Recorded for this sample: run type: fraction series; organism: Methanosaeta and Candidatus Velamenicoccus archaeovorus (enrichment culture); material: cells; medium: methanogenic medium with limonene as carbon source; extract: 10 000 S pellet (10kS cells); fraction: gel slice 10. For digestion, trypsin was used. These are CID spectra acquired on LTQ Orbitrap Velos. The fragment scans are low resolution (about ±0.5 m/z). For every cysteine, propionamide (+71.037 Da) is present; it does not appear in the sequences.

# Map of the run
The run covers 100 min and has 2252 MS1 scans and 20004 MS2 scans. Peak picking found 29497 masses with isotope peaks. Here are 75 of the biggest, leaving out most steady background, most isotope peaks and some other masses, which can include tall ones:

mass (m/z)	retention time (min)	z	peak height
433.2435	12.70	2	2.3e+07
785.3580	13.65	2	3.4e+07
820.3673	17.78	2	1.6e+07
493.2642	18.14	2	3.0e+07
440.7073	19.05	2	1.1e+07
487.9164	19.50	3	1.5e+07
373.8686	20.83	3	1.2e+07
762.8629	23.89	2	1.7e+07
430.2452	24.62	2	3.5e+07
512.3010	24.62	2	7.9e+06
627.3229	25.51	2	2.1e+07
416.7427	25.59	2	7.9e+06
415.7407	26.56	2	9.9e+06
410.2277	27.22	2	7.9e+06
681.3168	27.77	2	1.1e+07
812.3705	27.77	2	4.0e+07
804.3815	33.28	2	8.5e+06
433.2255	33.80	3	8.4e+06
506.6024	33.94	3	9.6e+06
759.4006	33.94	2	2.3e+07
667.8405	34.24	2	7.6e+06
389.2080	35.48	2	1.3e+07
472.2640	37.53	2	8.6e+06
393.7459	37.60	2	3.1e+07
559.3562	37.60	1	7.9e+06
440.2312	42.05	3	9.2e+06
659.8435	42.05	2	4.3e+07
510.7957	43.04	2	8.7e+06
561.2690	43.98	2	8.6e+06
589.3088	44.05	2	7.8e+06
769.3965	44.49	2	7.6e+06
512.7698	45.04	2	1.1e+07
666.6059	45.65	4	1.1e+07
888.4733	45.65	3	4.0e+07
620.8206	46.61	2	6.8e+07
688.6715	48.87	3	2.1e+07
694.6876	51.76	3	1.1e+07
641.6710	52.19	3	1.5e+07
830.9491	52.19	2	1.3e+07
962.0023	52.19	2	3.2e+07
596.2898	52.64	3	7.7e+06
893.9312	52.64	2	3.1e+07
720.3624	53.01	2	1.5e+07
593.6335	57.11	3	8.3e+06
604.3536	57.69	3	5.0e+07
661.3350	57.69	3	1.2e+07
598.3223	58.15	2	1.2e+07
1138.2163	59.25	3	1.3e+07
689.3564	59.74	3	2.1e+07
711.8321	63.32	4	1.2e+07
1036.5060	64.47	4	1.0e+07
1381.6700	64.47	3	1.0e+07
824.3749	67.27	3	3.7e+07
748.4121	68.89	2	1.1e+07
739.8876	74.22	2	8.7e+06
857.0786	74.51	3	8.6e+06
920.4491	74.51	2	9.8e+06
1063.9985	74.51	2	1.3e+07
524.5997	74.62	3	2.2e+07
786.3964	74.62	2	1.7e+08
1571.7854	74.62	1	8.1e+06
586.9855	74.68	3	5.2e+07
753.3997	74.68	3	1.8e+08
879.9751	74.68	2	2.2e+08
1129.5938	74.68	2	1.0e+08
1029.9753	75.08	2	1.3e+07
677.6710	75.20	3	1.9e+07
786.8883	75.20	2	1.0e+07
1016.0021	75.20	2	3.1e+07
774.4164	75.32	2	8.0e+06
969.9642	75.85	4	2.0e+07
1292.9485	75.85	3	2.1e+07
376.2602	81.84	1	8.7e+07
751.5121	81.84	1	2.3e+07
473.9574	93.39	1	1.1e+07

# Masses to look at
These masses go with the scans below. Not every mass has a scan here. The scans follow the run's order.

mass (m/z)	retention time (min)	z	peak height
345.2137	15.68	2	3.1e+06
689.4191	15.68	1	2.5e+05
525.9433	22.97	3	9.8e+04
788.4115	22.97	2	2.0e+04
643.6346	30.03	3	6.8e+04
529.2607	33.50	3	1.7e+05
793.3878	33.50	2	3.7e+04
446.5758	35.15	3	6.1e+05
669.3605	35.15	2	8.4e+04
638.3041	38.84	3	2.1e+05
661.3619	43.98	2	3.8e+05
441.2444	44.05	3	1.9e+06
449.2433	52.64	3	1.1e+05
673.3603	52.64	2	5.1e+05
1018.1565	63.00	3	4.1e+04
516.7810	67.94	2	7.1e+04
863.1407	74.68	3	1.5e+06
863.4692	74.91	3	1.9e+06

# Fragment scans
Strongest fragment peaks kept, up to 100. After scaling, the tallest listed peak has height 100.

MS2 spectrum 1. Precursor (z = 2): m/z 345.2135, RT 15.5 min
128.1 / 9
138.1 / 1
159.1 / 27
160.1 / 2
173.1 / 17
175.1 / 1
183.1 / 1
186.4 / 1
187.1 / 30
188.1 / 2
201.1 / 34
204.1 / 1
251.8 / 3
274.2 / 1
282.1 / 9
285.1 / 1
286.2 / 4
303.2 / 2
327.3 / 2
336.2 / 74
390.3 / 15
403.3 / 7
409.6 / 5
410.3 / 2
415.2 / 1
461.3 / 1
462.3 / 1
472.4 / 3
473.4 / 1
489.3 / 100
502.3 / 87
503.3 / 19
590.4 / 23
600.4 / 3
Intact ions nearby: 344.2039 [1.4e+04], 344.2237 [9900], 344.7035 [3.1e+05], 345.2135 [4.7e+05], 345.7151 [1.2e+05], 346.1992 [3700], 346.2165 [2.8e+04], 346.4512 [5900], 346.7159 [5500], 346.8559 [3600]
Ion assignments: a2 = 173.1 | y2-17 or y4-18^2 = 187.1 | b2 = 201.1 | y2 = 204.1 | b3-18 = 282.1 | y3-17 = 286.2 | y3 = 303.2 | precursor-18^2 = 336.2 | y4 = 390.3 | y5-17 = 472.4 | y5-17 13C = 473.4 | y5 = 489.3 | y6 = 590.4
Peptide call: VTVSVGK, probability 95%

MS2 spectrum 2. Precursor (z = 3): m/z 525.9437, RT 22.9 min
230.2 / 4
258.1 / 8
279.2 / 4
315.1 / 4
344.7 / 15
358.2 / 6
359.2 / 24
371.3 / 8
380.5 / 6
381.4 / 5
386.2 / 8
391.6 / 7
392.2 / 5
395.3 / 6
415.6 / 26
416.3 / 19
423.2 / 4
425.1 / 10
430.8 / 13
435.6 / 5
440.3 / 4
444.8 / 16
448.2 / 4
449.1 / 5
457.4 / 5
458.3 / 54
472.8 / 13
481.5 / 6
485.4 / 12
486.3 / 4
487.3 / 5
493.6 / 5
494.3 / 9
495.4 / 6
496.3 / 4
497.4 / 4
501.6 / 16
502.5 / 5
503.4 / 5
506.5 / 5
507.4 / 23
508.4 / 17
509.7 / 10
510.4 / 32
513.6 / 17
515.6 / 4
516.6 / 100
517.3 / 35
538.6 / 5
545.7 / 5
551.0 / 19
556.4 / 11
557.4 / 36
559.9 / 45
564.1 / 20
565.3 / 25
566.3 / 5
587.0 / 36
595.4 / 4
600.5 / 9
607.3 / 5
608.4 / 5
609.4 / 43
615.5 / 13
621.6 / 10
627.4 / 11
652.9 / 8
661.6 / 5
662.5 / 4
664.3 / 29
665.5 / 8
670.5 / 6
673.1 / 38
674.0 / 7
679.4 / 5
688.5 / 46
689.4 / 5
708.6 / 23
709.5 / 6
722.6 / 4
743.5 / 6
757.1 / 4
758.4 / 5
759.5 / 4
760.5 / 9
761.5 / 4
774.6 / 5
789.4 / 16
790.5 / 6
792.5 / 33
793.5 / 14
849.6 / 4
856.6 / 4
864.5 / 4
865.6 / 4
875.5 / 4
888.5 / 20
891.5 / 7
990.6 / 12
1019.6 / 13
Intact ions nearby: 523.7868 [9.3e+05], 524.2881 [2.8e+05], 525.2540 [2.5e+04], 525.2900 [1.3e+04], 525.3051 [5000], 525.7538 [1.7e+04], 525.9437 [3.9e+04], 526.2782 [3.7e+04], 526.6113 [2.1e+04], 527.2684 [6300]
Ion assignments: y6^2 = 344.7 | b3 = 358.2 | y3 = 359.2 | b7^2 = 395.3 | y4-18 = 440.3 | b8^2 = 444.8 | y4 = 458.3 | b9^2 = 510.4 | y5 = 557.4 | b11-18^2 = 600.5 | b11^2 = 609.4 | b12^2 = 652.9 | y6 = 688.5 | y6 13C = 689.4 | b7 = 789.4 | b7 13C = 790.5 | b8 = 888.5 | b9 = 1019.6
Peptide call: KTQTSNEVMVVSPR, probability 99%

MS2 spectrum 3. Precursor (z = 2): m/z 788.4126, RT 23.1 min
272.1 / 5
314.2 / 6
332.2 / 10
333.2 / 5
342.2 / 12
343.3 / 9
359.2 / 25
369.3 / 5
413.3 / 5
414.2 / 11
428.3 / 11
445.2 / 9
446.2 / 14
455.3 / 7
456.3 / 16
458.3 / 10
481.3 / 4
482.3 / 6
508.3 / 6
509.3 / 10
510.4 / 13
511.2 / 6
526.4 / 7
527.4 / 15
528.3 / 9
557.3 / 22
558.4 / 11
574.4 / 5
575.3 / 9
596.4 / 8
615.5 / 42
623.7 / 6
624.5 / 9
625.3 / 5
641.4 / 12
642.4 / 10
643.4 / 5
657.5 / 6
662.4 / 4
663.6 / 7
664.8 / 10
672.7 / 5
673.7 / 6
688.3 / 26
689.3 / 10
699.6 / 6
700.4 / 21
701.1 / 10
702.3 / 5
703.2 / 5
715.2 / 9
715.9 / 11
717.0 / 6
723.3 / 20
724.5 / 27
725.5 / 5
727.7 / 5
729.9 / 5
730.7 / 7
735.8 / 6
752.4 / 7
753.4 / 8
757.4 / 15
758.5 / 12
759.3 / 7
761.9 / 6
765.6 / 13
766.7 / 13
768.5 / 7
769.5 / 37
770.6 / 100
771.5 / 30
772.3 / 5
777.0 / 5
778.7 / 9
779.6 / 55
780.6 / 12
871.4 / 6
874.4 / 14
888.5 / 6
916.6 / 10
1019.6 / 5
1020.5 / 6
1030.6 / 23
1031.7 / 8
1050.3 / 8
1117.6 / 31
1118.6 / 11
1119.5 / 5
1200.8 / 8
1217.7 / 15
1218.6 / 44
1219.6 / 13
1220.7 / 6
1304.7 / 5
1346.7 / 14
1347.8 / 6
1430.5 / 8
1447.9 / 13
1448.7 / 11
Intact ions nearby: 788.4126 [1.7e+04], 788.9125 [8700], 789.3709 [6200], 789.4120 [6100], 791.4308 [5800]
The same neutral mass as scan 2, at another charge and at about the same time. Recurring here: scan 2's b8, b9, b9^2, y3, y4, y5 and y6.
Ion assignments: y2 = 272.1 | y3-17 = 342.2 | y3 = 359.2 | y4 = 458.3 | b9^2 = 510.4 | y5 = 557.3 | y5 13C = 558.4 | y6 = 688.3 | y6 13C = 689.3 | y13^2 = 724.5 | precursor-18^2 = 779.6 | b8-17 = 871.4 | b8 = 888.5 | y8 = 916.6 | b9 = 1019.6 | y9 = 1030.6 | y9 13C = 1031.7 | y10 = 1117.6 | b11 = 1217.7 | y11 = 1218.6 | y11 13C = 1219.6 | b12 = 1304.7 | y12 = 1346.7 | y12 13C = 1347.8 | y13 = 1447.9 | y13 13C = 1448.7
Peptide call: KTQTSNEVMVVSPR, probability 99%

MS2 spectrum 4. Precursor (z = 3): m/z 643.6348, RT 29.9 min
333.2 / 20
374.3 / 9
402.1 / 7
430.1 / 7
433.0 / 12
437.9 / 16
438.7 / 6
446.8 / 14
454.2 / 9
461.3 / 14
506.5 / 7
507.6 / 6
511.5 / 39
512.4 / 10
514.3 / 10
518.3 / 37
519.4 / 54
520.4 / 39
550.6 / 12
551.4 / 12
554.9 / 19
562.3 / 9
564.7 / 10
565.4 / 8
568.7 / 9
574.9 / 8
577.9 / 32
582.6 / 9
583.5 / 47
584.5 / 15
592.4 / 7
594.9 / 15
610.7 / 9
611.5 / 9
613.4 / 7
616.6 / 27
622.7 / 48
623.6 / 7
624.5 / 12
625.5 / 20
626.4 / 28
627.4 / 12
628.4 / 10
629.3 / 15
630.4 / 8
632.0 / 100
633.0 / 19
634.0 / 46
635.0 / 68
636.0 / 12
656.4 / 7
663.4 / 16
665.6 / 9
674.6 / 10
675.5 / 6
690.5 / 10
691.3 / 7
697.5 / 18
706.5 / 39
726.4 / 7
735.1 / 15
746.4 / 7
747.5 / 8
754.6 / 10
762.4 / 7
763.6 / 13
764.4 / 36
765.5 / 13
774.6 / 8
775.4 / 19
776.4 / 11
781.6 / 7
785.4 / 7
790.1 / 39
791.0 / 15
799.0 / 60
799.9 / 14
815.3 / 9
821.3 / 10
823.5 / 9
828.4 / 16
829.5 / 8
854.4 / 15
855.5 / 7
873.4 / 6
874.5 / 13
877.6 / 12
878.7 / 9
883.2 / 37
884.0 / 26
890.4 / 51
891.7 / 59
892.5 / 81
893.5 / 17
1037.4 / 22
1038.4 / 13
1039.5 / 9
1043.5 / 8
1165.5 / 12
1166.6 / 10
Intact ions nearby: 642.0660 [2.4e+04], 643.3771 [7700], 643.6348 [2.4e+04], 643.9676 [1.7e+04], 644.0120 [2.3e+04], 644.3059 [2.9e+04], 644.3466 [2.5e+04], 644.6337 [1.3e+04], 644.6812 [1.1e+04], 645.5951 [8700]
Ion assignments: y2 = 333.2 | b10-18^2 = 437.9 | b10^2 = 446.8 | y4 = 461.3 | y5 = 518.3 | y9^2 = 519.4 | y10^2 = 554.9 | b12^2 = 577.9 | y11^2 = 583.5 | y6-17 = 629.3 | y6-17 13C = 630.4 | y12^2 = 634.0 | b7 = 663.4 | y13^2 = 690.5 | b14-18^2 = 697.5 | b14^2 = 706.5 | b15^2 = 735.1 | b8-18 = 746.4 | b16^2 = 763.6 | b8 = 764.4 | b8 13C = 765.5 | y7 = 775.4 | y7 13C = 776.4 | b17^2 = 799.0 | y8-17 = 873.4 | b10-18 = 874.5 | y8 = 890.4 | b10 = 892.5 | b10 13C = 893.5 | y9 = 1037.4 | y9 13C = 1038.4 | y11 = 1165.5 | y11 13C = 1166.6
Peptide call: AGHVANLTGAM[Oxidation]DEQGGAWK, probability 99%

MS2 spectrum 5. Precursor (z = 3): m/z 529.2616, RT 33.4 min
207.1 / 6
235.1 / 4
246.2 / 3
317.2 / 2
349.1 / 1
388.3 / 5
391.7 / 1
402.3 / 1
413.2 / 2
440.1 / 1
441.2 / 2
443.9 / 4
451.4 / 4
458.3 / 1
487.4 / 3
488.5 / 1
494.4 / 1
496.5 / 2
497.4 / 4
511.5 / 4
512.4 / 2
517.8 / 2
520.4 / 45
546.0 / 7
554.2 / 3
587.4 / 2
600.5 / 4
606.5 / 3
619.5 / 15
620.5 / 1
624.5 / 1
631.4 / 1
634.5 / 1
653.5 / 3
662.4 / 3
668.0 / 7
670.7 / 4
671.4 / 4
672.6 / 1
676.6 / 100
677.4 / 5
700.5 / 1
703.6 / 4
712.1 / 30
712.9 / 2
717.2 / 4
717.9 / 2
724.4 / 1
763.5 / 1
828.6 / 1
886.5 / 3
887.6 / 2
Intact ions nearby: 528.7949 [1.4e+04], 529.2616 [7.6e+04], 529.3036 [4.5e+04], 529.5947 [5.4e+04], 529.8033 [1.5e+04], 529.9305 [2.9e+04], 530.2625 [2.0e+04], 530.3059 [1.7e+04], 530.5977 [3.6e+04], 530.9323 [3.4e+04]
Ion assignments: a2 = 207.1 | b2 = 235.1 | y2 = 246.2 | y9^2 = 546.0 | b10^2 = 606.5 | y10^2 = 619.5 | b11^2 = 670.7 | y11^2 = 676.6 | y12^2 = 712.1
Peptide call: YANFCLGQKDEVK, probability 99%

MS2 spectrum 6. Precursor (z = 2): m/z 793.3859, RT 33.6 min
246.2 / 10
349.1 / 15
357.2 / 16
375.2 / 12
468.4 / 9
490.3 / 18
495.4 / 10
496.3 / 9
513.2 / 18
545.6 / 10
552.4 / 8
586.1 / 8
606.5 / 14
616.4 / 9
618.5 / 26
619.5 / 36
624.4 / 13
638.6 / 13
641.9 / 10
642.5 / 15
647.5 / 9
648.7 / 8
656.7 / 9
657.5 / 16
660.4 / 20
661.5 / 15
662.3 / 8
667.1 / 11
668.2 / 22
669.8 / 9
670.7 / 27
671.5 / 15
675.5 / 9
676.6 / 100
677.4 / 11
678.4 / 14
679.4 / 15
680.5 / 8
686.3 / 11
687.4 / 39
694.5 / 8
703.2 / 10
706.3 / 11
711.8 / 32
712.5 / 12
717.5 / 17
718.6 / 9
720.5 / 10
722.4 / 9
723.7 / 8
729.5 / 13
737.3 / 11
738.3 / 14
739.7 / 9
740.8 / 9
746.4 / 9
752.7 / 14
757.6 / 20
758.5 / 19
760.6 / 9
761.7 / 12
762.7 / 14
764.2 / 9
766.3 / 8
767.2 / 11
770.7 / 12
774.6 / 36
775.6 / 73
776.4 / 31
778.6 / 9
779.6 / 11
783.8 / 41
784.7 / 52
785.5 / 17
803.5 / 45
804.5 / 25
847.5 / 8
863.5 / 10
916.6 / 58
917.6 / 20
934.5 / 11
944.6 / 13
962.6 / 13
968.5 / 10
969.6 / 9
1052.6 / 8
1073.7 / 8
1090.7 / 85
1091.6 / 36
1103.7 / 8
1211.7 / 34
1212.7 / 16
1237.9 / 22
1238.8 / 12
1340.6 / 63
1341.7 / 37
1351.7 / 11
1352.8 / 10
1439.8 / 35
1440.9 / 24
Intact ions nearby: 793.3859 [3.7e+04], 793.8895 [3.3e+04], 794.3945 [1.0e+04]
Same neutral mass as scan 5, in a different charge state and at about the same time. Shared peaks include that scan's y2, y10^2 and y11^2.
Ion assignments: y2 = 246.2 | b3 = 349.1 | y3 = 375.2 | a4 = 468.4 | y4 = 490.3 | y5 = 618.5 | y10^2 = 619.5 | a5 = 642.5 | y11^2 = 676.6 | y6-17 = 729.5 | y6 = 746.4 | precursor-18^2 = 784.7 | y7 = 803.5 | y7 13C = 804.5 | y8 = 916.6 | y8 13C = 917.6 | b8 = 968.5 | y9 = 1090.7 | y9 13C = 1091.6 | b10 = 1211.7 | b10 13C = 1212.7 | y10 = 1237.9 | y10 13C = 1238.8 | b11 = 1340.6 | b11 13C = 1341.7 | y11 = 1351.7 | y11 13C = 1352.8 | b12 = 1439.8 | b12 13C = 1440.9
Peptide call: YANFCLGQKDEVK, probability 99%

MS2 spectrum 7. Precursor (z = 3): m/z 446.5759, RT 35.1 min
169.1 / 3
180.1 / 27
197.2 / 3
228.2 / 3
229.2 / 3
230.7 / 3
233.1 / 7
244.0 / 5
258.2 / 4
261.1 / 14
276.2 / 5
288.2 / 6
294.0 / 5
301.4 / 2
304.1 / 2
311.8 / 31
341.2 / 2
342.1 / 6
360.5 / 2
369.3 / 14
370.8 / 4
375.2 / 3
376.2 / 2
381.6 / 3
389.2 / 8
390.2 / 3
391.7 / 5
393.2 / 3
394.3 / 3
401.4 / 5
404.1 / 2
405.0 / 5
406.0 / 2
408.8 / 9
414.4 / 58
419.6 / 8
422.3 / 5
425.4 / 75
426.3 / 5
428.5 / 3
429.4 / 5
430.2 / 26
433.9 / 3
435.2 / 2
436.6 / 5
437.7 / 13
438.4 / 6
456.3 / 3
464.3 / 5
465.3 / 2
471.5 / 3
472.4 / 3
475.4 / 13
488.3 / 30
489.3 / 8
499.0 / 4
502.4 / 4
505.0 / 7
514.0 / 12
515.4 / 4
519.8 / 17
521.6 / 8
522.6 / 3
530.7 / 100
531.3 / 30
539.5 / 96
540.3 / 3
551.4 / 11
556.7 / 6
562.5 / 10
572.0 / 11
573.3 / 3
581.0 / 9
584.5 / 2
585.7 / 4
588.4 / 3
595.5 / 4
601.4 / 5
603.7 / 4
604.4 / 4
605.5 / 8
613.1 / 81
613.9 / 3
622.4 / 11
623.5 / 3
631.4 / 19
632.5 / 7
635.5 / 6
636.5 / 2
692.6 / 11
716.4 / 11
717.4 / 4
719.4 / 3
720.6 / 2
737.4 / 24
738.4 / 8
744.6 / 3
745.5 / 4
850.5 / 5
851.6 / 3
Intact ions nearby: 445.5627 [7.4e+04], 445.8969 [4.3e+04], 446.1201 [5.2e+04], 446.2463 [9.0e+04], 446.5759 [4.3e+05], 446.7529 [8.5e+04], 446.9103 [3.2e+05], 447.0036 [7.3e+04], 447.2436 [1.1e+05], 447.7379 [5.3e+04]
Ion assignments: b2 = 261.1 | y5^2 = 311.8 | y6^2 = 369.3 | b3 = 389.2 | b3 13C = 390.2 | y3 = 422.3 | y7^2 = 425.4 | y8^2 = 475.4 | b4 = 488.3 | b4 13C = 489.3 | b9-18^2 = 514.0 | y9^2 = 539.5 | y4 = 551.4 | b5 = 601.4 | y10^2 = 613.1 | y5 = 622.4 | y5 13C = 623.5 | b6 = 716.4 | b6 13C = 717.4 | y6 = 737.4 | y6 13C = 738.4 | y7 = 850.5 | y7 13C = 851.6
Peptide call: LM[Oxidation]QVLDAEKFK, probability 99%

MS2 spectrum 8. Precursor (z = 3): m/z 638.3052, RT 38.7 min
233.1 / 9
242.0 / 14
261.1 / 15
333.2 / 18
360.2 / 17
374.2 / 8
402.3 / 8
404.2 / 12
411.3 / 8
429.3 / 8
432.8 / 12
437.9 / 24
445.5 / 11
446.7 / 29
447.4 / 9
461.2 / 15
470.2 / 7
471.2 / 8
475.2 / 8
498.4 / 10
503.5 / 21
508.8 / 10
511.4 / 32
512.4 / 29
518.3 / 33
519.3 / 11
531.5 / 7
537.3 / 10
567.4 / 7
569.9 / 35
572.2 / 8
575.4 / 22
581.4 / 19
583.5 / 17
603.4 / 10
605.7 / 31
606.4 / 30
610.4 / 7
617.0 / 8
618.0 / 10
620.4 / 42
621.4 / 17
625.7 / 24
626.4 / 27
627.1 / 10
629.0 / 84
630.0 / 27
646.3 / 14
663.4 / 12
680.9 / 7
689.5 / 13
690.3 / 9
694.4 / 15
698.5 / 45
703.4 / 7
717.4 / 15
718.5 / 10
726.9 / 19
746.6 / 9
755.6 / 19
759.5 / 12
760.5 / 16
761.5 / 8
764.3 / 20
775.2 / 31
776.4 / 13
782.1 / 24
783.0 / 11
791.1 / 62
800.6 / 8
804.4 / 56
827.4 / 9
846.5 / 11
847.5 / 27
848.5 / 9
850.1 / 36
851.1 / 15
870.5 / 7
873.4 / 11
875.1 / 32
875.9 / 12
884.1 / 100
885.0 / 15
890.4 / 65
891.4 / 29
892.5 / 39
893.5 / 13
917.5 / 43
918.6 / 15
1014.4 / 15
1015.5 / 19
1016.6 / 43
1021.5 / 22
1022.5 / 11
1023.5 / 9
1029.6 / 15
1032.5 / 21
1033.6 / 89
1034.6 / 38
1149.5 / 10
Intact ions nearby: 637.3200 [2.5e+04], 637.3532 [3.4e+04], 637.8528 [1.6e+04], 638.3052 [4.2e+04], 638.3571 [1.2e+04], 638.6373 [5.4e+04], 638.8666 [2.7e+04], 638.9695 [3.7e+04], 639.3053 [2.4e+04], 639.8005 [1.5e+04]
Against scan 4, this peptide measures about 15.99 Da lighter. The peaks in common include that scan's b7, b8, b10, b10^2, y2, y4, y5 and y8. Shifted by that mass, divided by the ion's charge: that scan's b12^2 to 569.9, b14^2 to 698.5, b15^2 to 726.9, b16^2 to 755.6, b17^2 to 791.1.
Ion assignments: y2 = 333.2 | b9-18^2 = 402.3 | y3 = 404.2 | b9^2 = 411.3 | b10^2 = 446.7 | y4 = 461.2 | y9^2 = 511.4 | y5 = 518.3 | y5 13C = 519.3 | b12^2 = 569.9 | y11^2 = 575.4 | y12-18^2 = 617.0 | y6 = 646.3 | b7 = 663.4 | b14^2 = 698.5 | b15^2 = 726.9 | b16^2 = 755.6 | b8 = 764.3 | y7 or y15^2 = 775.2 | b17^2 = 791.1 | b18^2 = 884.1 | y8 = 890.4 | y8 13C = 891.4 | b10 = 892.5 | b10 13C = 893.5 | y9 = 1021.5 | y9 13C = 1022.5 | y11 = 1149.5
Peptide call: AGHVANLTGAMDEQGGAWK, probability 99%

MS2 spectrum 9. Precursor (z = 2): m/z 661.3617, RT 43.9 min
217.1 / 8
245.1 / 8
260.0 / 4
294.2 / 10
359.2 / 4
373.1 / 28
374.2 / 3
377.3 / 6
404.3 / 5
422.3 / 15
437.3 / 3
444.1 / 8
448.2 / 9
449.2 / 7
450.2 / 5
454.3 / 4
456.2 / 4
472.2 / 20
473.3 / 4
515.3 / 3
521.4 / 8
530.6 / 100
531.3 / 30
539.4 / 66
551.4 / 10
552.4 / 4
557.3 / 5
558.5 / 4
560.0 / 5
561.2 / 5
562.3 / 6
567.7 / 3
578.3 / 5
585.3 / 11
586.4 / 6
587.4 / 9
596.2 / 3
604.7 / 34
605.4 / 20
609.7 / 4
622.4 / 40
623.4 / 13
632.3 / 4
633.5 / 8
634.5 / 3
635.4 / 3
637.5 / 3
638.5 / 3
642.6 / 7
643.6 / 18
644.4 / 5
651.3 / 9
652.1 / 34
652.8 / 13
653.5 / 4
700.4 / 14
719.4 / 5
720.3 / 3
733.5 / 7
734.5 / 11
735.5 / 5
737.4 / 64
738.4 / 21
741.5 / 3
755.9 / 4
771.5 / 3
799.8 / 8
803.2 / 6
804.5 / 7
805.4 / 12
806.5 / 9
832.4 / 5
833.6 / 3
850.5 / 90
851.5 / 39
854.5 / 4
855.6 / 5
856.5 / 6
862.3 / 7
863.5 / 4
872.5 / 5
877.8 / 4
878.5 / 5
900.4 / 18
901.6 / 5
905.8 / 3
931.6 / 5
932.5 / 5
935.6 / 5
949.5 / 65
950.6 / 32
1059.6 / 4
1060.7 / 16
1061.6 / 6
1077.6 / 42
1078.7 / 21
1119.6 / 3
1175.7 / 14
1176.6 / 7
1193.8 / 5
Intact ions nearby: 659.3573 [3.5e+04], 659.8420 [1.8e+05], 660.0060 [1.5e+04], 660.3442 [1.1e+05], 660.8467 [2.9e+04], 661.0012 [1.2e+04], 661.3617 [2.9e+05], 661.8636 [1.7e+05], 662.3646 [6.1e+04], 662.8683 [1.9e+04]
Against scan 7, this peptide measures about 16.00 Da lighter. The peaks in common include scan 7's y3, y4, y5, y6, y7 and y9^2. Moved by the same mass: scan 7's b2 to 245.1, b3 to 373.1, b4 to 472.2, b5 to 585.3, b6 to 700.4.
Ion assignments: a2 = 217.1 | b2 = 245.1 | y2 = 294.2 | b3 = 373.1 | b3 13C = 374.2 | y3-18 = 404.3 | y3 = 422.3 | b4-18 = 454.3 | b4 = 472.2 | b4 13C = 473.3 | y9^2 = 539.4 | y4 = 551.4 | y4 13C = 552.4 | a5 = 557.3 | b5 = 585.3 | b5 13C = 586.4 | y10^2 = 604.7 | y5 = 622.4 | y5 13C = 623.4 | precursor-18^2 = 652.1 | b6 = 700.4 | y6-18 = 719.4 | y6 = 737.4 | y6 13C = 738.4 | b7 = 771.5 | y7-18 = 832.4 | y7 = 850.5 | y7 13C = 851.5 | b8 = 900.4 | b8 13C = 901.6 | y8-18 = 931.6 | y8-17 = 932.5 | y8 = 949.5 | y8 13C = 950.6 | y9-18 = 1059.6 | y9-17 = 1060.7 | y9-17 13C = 1061.6 | y9 = 1077.6 | y9 13C = 1078.7 | b10 = 1175.7 | b10 13C = 1176.6
Peptide call: LMQVLDAEKFK, probability 99%

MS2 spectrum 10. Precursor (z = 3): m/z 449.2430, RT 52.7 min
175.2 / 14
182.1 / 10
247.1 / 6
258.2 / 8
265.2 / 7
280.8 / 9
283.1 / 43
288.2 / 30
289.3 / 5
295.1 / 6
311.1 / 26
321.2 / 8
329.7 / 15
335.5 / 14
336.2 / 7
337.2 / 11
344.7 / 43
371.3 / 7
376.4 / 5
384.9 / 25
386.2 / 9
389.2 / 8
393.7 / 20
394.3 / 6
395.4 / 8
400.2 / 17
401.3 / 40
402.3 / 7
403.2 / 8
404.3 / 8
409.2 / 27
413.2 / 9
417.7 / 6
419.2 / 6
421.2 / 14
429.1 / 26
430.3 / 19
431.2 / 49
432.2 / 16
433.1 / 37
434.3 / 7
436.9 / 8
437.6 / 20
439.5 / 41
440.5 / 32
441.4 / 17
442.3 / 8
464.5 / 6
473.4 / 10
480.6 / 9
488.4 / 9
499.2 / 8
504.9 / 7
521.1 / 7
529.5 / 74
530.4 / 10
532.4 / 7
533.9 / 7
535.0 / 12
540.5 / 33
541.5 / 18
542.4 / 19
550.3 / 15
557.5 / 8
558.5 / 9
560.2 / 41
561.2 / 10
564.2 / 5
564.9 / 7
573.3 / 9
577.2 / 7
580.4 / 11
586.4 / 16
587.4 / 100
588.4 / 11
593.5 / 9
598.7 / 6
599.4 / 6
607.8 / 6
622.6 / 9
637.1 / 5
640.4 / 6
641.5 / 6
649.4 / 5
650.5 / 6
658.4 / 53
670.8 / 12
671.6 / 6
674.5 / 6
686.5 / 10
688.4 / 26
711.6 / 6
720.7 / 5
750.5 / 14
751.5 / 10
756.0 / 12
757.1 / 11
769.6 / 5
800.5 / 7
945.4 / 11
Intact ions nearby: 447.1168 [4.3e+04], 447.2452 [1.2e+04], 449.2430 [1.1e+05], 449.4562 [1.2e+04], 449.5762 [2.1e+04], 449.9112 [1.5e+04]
Ion assignments: y1 = 175.2 | b2 = 247.1 | b5^2 = 280.8 | y2 = 288.2 | y5^2 = 329.7 | b6^2 = 344.7 | y6^2 = 393.7 | b7-18^2 = 400.2 | y3 = 401.3 | y3 13C = 402.3 | b7^2 = 409.2 | a4 = 419.2 | b8^2 = 473.4 | y4 = 529.5 | y4 13C = 530.4 | y9^2 = 550.3 | b5 = 560.2 | b5 13C = 561.2 | b10^2 = 586.4 | y10^2 = 607.8 | y5-18 = 640.4 | y5 = 658.4 | b6 = 688.4 | b8 = 945.4
Peptide call: MDTVLQEQLLR, probability 99%

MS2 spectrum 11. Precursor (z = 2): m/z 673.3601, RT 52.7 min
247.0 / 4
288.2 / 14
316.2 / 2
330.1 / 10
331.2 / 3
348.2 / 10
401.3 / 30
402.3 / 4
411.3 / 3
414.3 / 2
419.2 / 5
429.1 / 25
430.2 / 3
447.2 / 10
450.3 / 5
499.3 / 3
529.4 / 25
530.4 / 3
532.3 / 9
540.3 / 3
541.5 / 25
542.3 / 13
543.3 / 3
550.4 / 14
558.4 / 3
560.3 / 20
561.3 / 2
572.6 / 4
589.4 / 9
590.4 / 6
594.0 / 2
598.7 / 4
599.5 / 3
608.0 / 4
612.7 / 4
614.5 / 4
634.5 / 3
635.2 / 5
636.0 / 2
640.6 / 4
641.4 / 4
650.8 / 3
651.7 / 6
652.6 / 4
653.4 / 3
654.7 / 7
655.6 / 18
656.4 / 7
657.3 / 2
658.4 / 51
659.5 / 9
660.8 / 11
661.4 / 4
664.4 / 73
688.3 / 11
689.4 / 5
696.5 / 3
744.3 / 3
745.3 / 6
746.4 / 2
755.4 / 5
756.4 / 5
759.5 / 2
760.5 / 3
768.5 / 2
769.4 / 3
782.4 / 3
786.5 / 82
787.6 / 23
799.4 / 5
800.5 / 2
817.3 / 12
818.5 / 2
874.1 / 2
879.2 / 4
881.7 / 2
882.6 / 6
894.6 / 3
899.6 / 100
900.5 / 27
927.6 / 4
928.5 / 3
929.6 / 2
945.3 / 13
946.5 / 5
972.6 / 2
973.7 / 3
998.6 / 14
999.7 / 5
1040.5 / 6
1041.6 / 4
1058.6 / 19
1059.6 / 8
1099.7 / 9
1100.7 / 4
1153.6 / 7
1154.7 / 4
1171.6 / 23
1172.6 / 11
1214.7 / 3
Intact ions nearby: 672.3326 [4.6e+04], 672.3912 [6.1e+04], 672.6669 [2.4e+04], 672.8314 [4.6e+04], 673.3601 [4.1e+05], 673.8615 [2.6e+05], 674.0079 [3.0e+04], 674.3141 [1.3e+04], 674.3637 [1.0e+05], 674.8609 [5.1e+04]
The same neutral mass as scan 10, in a different charge state and at about the same time. Shared peaks include scan 10's b5, b6, b8, y2, y3, y4, y5 and y9^2.
Ion assignments: b2 = 247.0 | y2 = 288.2 | b3-18 = 330.1 | b3 = 348.2 | y3 = 401.3 | y3 13C = 402.3 | a4 = 419.2 | b4-18 = 429.1 | b4 = 447.2 | y4 = 529.4 | y4 13C = 530.4 | y9-18^2 = 541.5 | y9^2 = 550.4 | b5 = 560.3 | b5 13C = 561.3 | y5 = 658.4 | y5 13C = 659.5 | precursor-18^2 = 664.4 | b6 = 688.3 | b6 13C = 689.4 | y6-18 = 768.5 | y6-17 = 769.4 | y6 = 786.5 | y6 13C = 787.6 | b7-18 = 799.4 | b7-18 13C = 800.5 | b7 = 817.3 | y7 = 899.6 | y7 13C = 900.5 | b8 = 945.3 | b8 13C = 946.5 | y8 = 998.6 | y8 13C = 999.7 | b9-18 = 1040.5 | b9 = 1058.6 | b9 13C = 1059.6 | y9 = 1099.7 | y9 13C = 1100.7 | b10-18 = 1153.6 | b10-18 13C = 1154.7 | b10 = 1171.6 | b10 13C = 1172.6 | y10 = 1214.7
Peptide call: MDTVLQEQLLR, probability 99%

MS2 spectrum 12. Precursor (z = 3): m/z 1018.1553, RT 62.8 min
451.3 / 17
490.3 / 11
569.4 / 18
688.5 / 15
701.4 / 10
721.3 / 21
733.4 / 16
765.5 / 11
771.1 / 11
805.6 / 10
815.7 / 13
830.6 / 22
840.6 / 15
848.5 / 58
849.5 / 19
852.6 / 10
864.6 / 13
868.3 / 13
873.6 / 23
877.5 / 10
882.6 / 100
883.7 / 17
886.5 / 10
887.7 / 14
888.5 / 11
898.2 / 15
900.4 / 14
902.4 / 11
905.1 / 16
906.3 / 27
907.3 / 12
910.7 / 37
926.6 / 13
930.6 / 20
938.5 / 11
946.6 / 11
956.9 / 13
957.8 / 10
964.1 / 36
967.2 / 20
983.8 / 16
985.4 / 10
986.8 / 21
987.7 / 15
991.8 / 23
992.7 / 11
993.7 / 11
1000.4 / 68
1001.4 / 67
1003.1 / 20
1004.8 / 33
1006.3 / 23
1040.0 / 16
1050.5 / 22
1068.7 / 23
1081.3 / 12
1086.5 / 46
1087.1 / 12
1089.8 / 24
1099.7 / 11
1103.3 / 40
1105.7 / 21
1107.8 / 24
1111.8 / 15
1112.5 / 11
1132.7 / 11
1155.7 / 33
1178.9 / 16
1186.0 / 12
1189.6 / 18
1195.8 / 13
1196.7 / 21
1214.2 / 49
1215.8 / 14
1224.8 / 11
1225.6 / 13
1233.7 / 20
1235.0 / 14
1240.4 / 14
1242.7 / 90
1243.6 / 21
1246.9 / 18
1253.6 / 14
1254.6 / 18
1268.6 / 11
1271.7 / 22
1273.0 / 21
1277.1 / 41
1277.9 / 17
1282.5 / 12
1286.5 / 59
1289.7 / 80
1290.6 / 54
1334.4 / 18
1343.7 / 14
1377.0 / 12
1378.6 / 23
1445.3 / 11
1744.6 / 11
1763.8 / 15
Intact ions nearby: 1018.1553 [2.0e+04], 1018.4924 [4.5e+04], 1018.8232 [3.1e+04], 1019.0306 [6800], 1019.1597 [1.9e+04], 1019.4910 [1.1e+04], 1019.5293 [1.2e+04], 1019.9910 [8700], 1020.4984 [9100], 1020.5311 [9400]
Ion assignments: y5 = 490.3 | b6 = 569.4 | y8 = 733.4 | y9 = 848.5 | y9 13C = 849.5 | y17^2 = 882.6 | b18^2 = 906.3 | b11 = 938.5 | y18^2 = 964.1 | y11 = 1068.7 | y21^2 = 1086.5 | b22^2 = 1103.3 | y12 = 1155.7 | y24^2 = 1214.2 | y13-17 = 1225.6 | y13 or y25^2 = 1242.7 | b14-18 = 1271.7 | b26^2 = 1282.5 | y26^2 = 1286.5 | b14 = 1289.7 | b14 13C = 1290.6 | y17 = 1763.8
Peptide call: AIIAISGPASGSTYPFNYSSGYN[Deamidated]GSVGQGTK, probability 90%

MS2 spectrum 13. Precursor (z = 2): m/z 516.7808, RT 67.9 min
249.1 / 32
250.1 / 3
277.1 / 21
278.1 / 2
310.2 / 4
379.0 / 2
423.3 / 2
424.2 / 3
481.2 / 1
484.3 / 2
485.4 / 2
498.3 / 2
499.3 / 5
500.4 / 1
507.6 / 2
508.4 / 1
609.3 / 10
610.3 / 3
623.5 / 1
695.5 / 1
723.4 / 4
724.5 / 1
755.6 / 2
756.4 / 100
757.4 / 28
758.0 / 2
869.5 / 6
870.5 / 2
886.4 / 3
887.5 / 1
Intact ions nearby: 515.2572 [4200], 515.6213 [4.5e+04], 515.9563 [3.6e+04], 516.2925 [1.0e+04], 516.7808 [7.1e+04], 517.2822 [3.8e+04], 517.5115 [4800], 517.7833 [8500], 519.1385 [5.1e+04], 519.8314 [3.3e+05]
Ion assignments: a2 = 249.1 | b2 = 277.1 | y2 = 310.2 | y5^2 = 379.0 | y3 = 423.3 | b3 = 424.2 | y4 = 609.3 | b4 = 610.3 | b5 = 723.4 | b5 13C = 724.5 | y5 = 756.4 | y5 13C = 757.4 | y6 = 869.5 | y6 13C = 870.5 | b6 = 886.4 | b6 13C = 887.5
Peptide call: YLFWLYK, probability 99%

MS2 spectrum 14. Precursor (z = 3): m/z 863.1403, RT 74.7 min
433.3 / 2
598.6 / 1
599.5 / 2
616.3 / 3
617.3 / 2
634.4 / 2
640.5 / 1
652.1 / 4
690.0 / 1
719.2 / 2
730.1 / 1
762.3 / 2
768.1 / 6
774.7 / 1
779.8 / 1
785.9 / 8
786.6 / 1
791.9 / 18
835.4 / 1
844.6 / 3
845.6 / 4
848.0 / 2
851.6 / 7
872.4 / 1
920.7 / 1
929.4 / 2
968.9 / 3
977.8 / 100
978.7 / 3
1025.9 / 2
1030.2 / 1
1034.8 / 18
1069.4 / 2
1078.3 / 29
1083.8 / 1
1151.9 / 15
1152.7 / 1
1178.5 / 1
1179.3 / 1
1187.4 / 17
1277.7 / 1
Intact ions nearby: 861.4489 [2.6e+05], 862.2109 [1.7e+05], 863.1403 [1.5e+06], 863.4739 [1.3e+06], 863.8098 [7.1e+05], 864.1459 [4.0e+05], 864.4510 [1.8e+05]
Ion assignments: y18^3 = 652.1 | y21^3 = 768.1 | y22-18^3 = 785.9 | y22^3 = 791.9 | b8 = 845.6 | y17^2 = 929.4 | y18^2 = 977.8 | y19^2 = 1034.8 | y20^2 = 1078.3 | y21^2 = 1151.9 | y22^2 = 1187.4
Peptide call: TIAFSNPNGQVTITLSAVEDLIKR, probability 90%

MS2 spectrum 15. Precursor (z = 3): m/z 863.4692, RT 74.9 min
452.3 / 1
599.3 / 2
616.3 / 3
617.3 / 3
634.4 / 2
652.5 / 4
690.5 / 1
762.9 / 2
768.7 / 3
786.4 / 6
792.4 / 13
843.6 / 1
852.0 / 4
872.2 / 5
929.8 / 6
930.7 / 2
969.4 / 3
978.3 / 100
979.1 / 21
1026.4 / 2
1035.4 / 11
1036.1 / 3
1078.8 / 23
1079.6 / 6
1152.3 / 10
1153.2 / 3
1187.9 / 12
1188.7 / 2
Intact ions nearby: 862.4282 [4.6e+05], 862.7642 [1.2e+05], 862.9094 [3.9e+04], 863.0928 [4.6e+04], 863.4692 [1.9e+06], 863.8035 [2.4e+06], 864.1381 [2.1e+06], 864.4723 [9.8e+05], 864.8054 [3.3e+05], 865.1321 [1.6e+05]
Against scan 14, this peptide measures about 0.99 Da heavier. The peaks in common include that scan's y17^2, y18^3, y21^2 and y22^3.
Ion assignments: b6 = 634.4 | y18^3 = 652.5 | y21^3 = 768.7 | y22^3 = 792.4 | y16^2 = 872.2 | y17^2 = 929.8 | y18^2 = 978.3 | y19^2 = 1035.4 | y20^2 = 1078.8 | y21^2 = 1152.3 | y22^2 = 1187.9
Peptide call: TIAFSNPN[Deamidated]GQVTITLSAVEDLIKR, probability 85%

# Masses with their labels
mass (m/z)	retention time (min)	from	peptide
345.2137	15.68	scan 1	VTVSVGK
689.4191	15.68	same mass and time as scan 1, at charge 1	VTVSVGK
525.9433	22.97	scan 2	KTQTSNEVMVVSPR
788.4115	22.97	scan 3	KTQTSNEVMVVSPR
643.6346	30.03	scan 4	AGHVANLTGAM[Oxidation]DEQGGAWK
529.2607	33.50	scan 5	YANFCLGQKDEVK
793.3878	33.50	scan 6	YANFCLGQKDEVK
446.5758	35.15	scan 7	LM[Oxidation]QVLDAEKFK
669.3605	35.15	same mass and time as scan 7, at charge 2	LM[Oxidation]QVLDAEKFK
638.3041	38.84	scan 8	AGHVANLTGAMDEQGGAWK
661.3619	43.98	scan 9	LMQVLDAEKFK
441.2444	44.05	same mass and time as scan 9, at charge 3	LMQVLDAEKFK
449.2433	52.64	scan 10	MDTVLQEQLLR
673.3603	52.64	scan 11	MDTVLQEQLLR
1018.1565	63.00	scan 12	AIIAISGPASGSTYPFNYSSGYN[Deamidated]GSVGQGTK
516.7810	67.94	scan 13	YLFWLYK
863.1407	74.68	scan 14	TIAFSNPNGQVTITLSAVEDLIKR
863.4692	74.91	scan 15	TIAFSNPN[Deamidated]GQVTITLSAVEDLIKR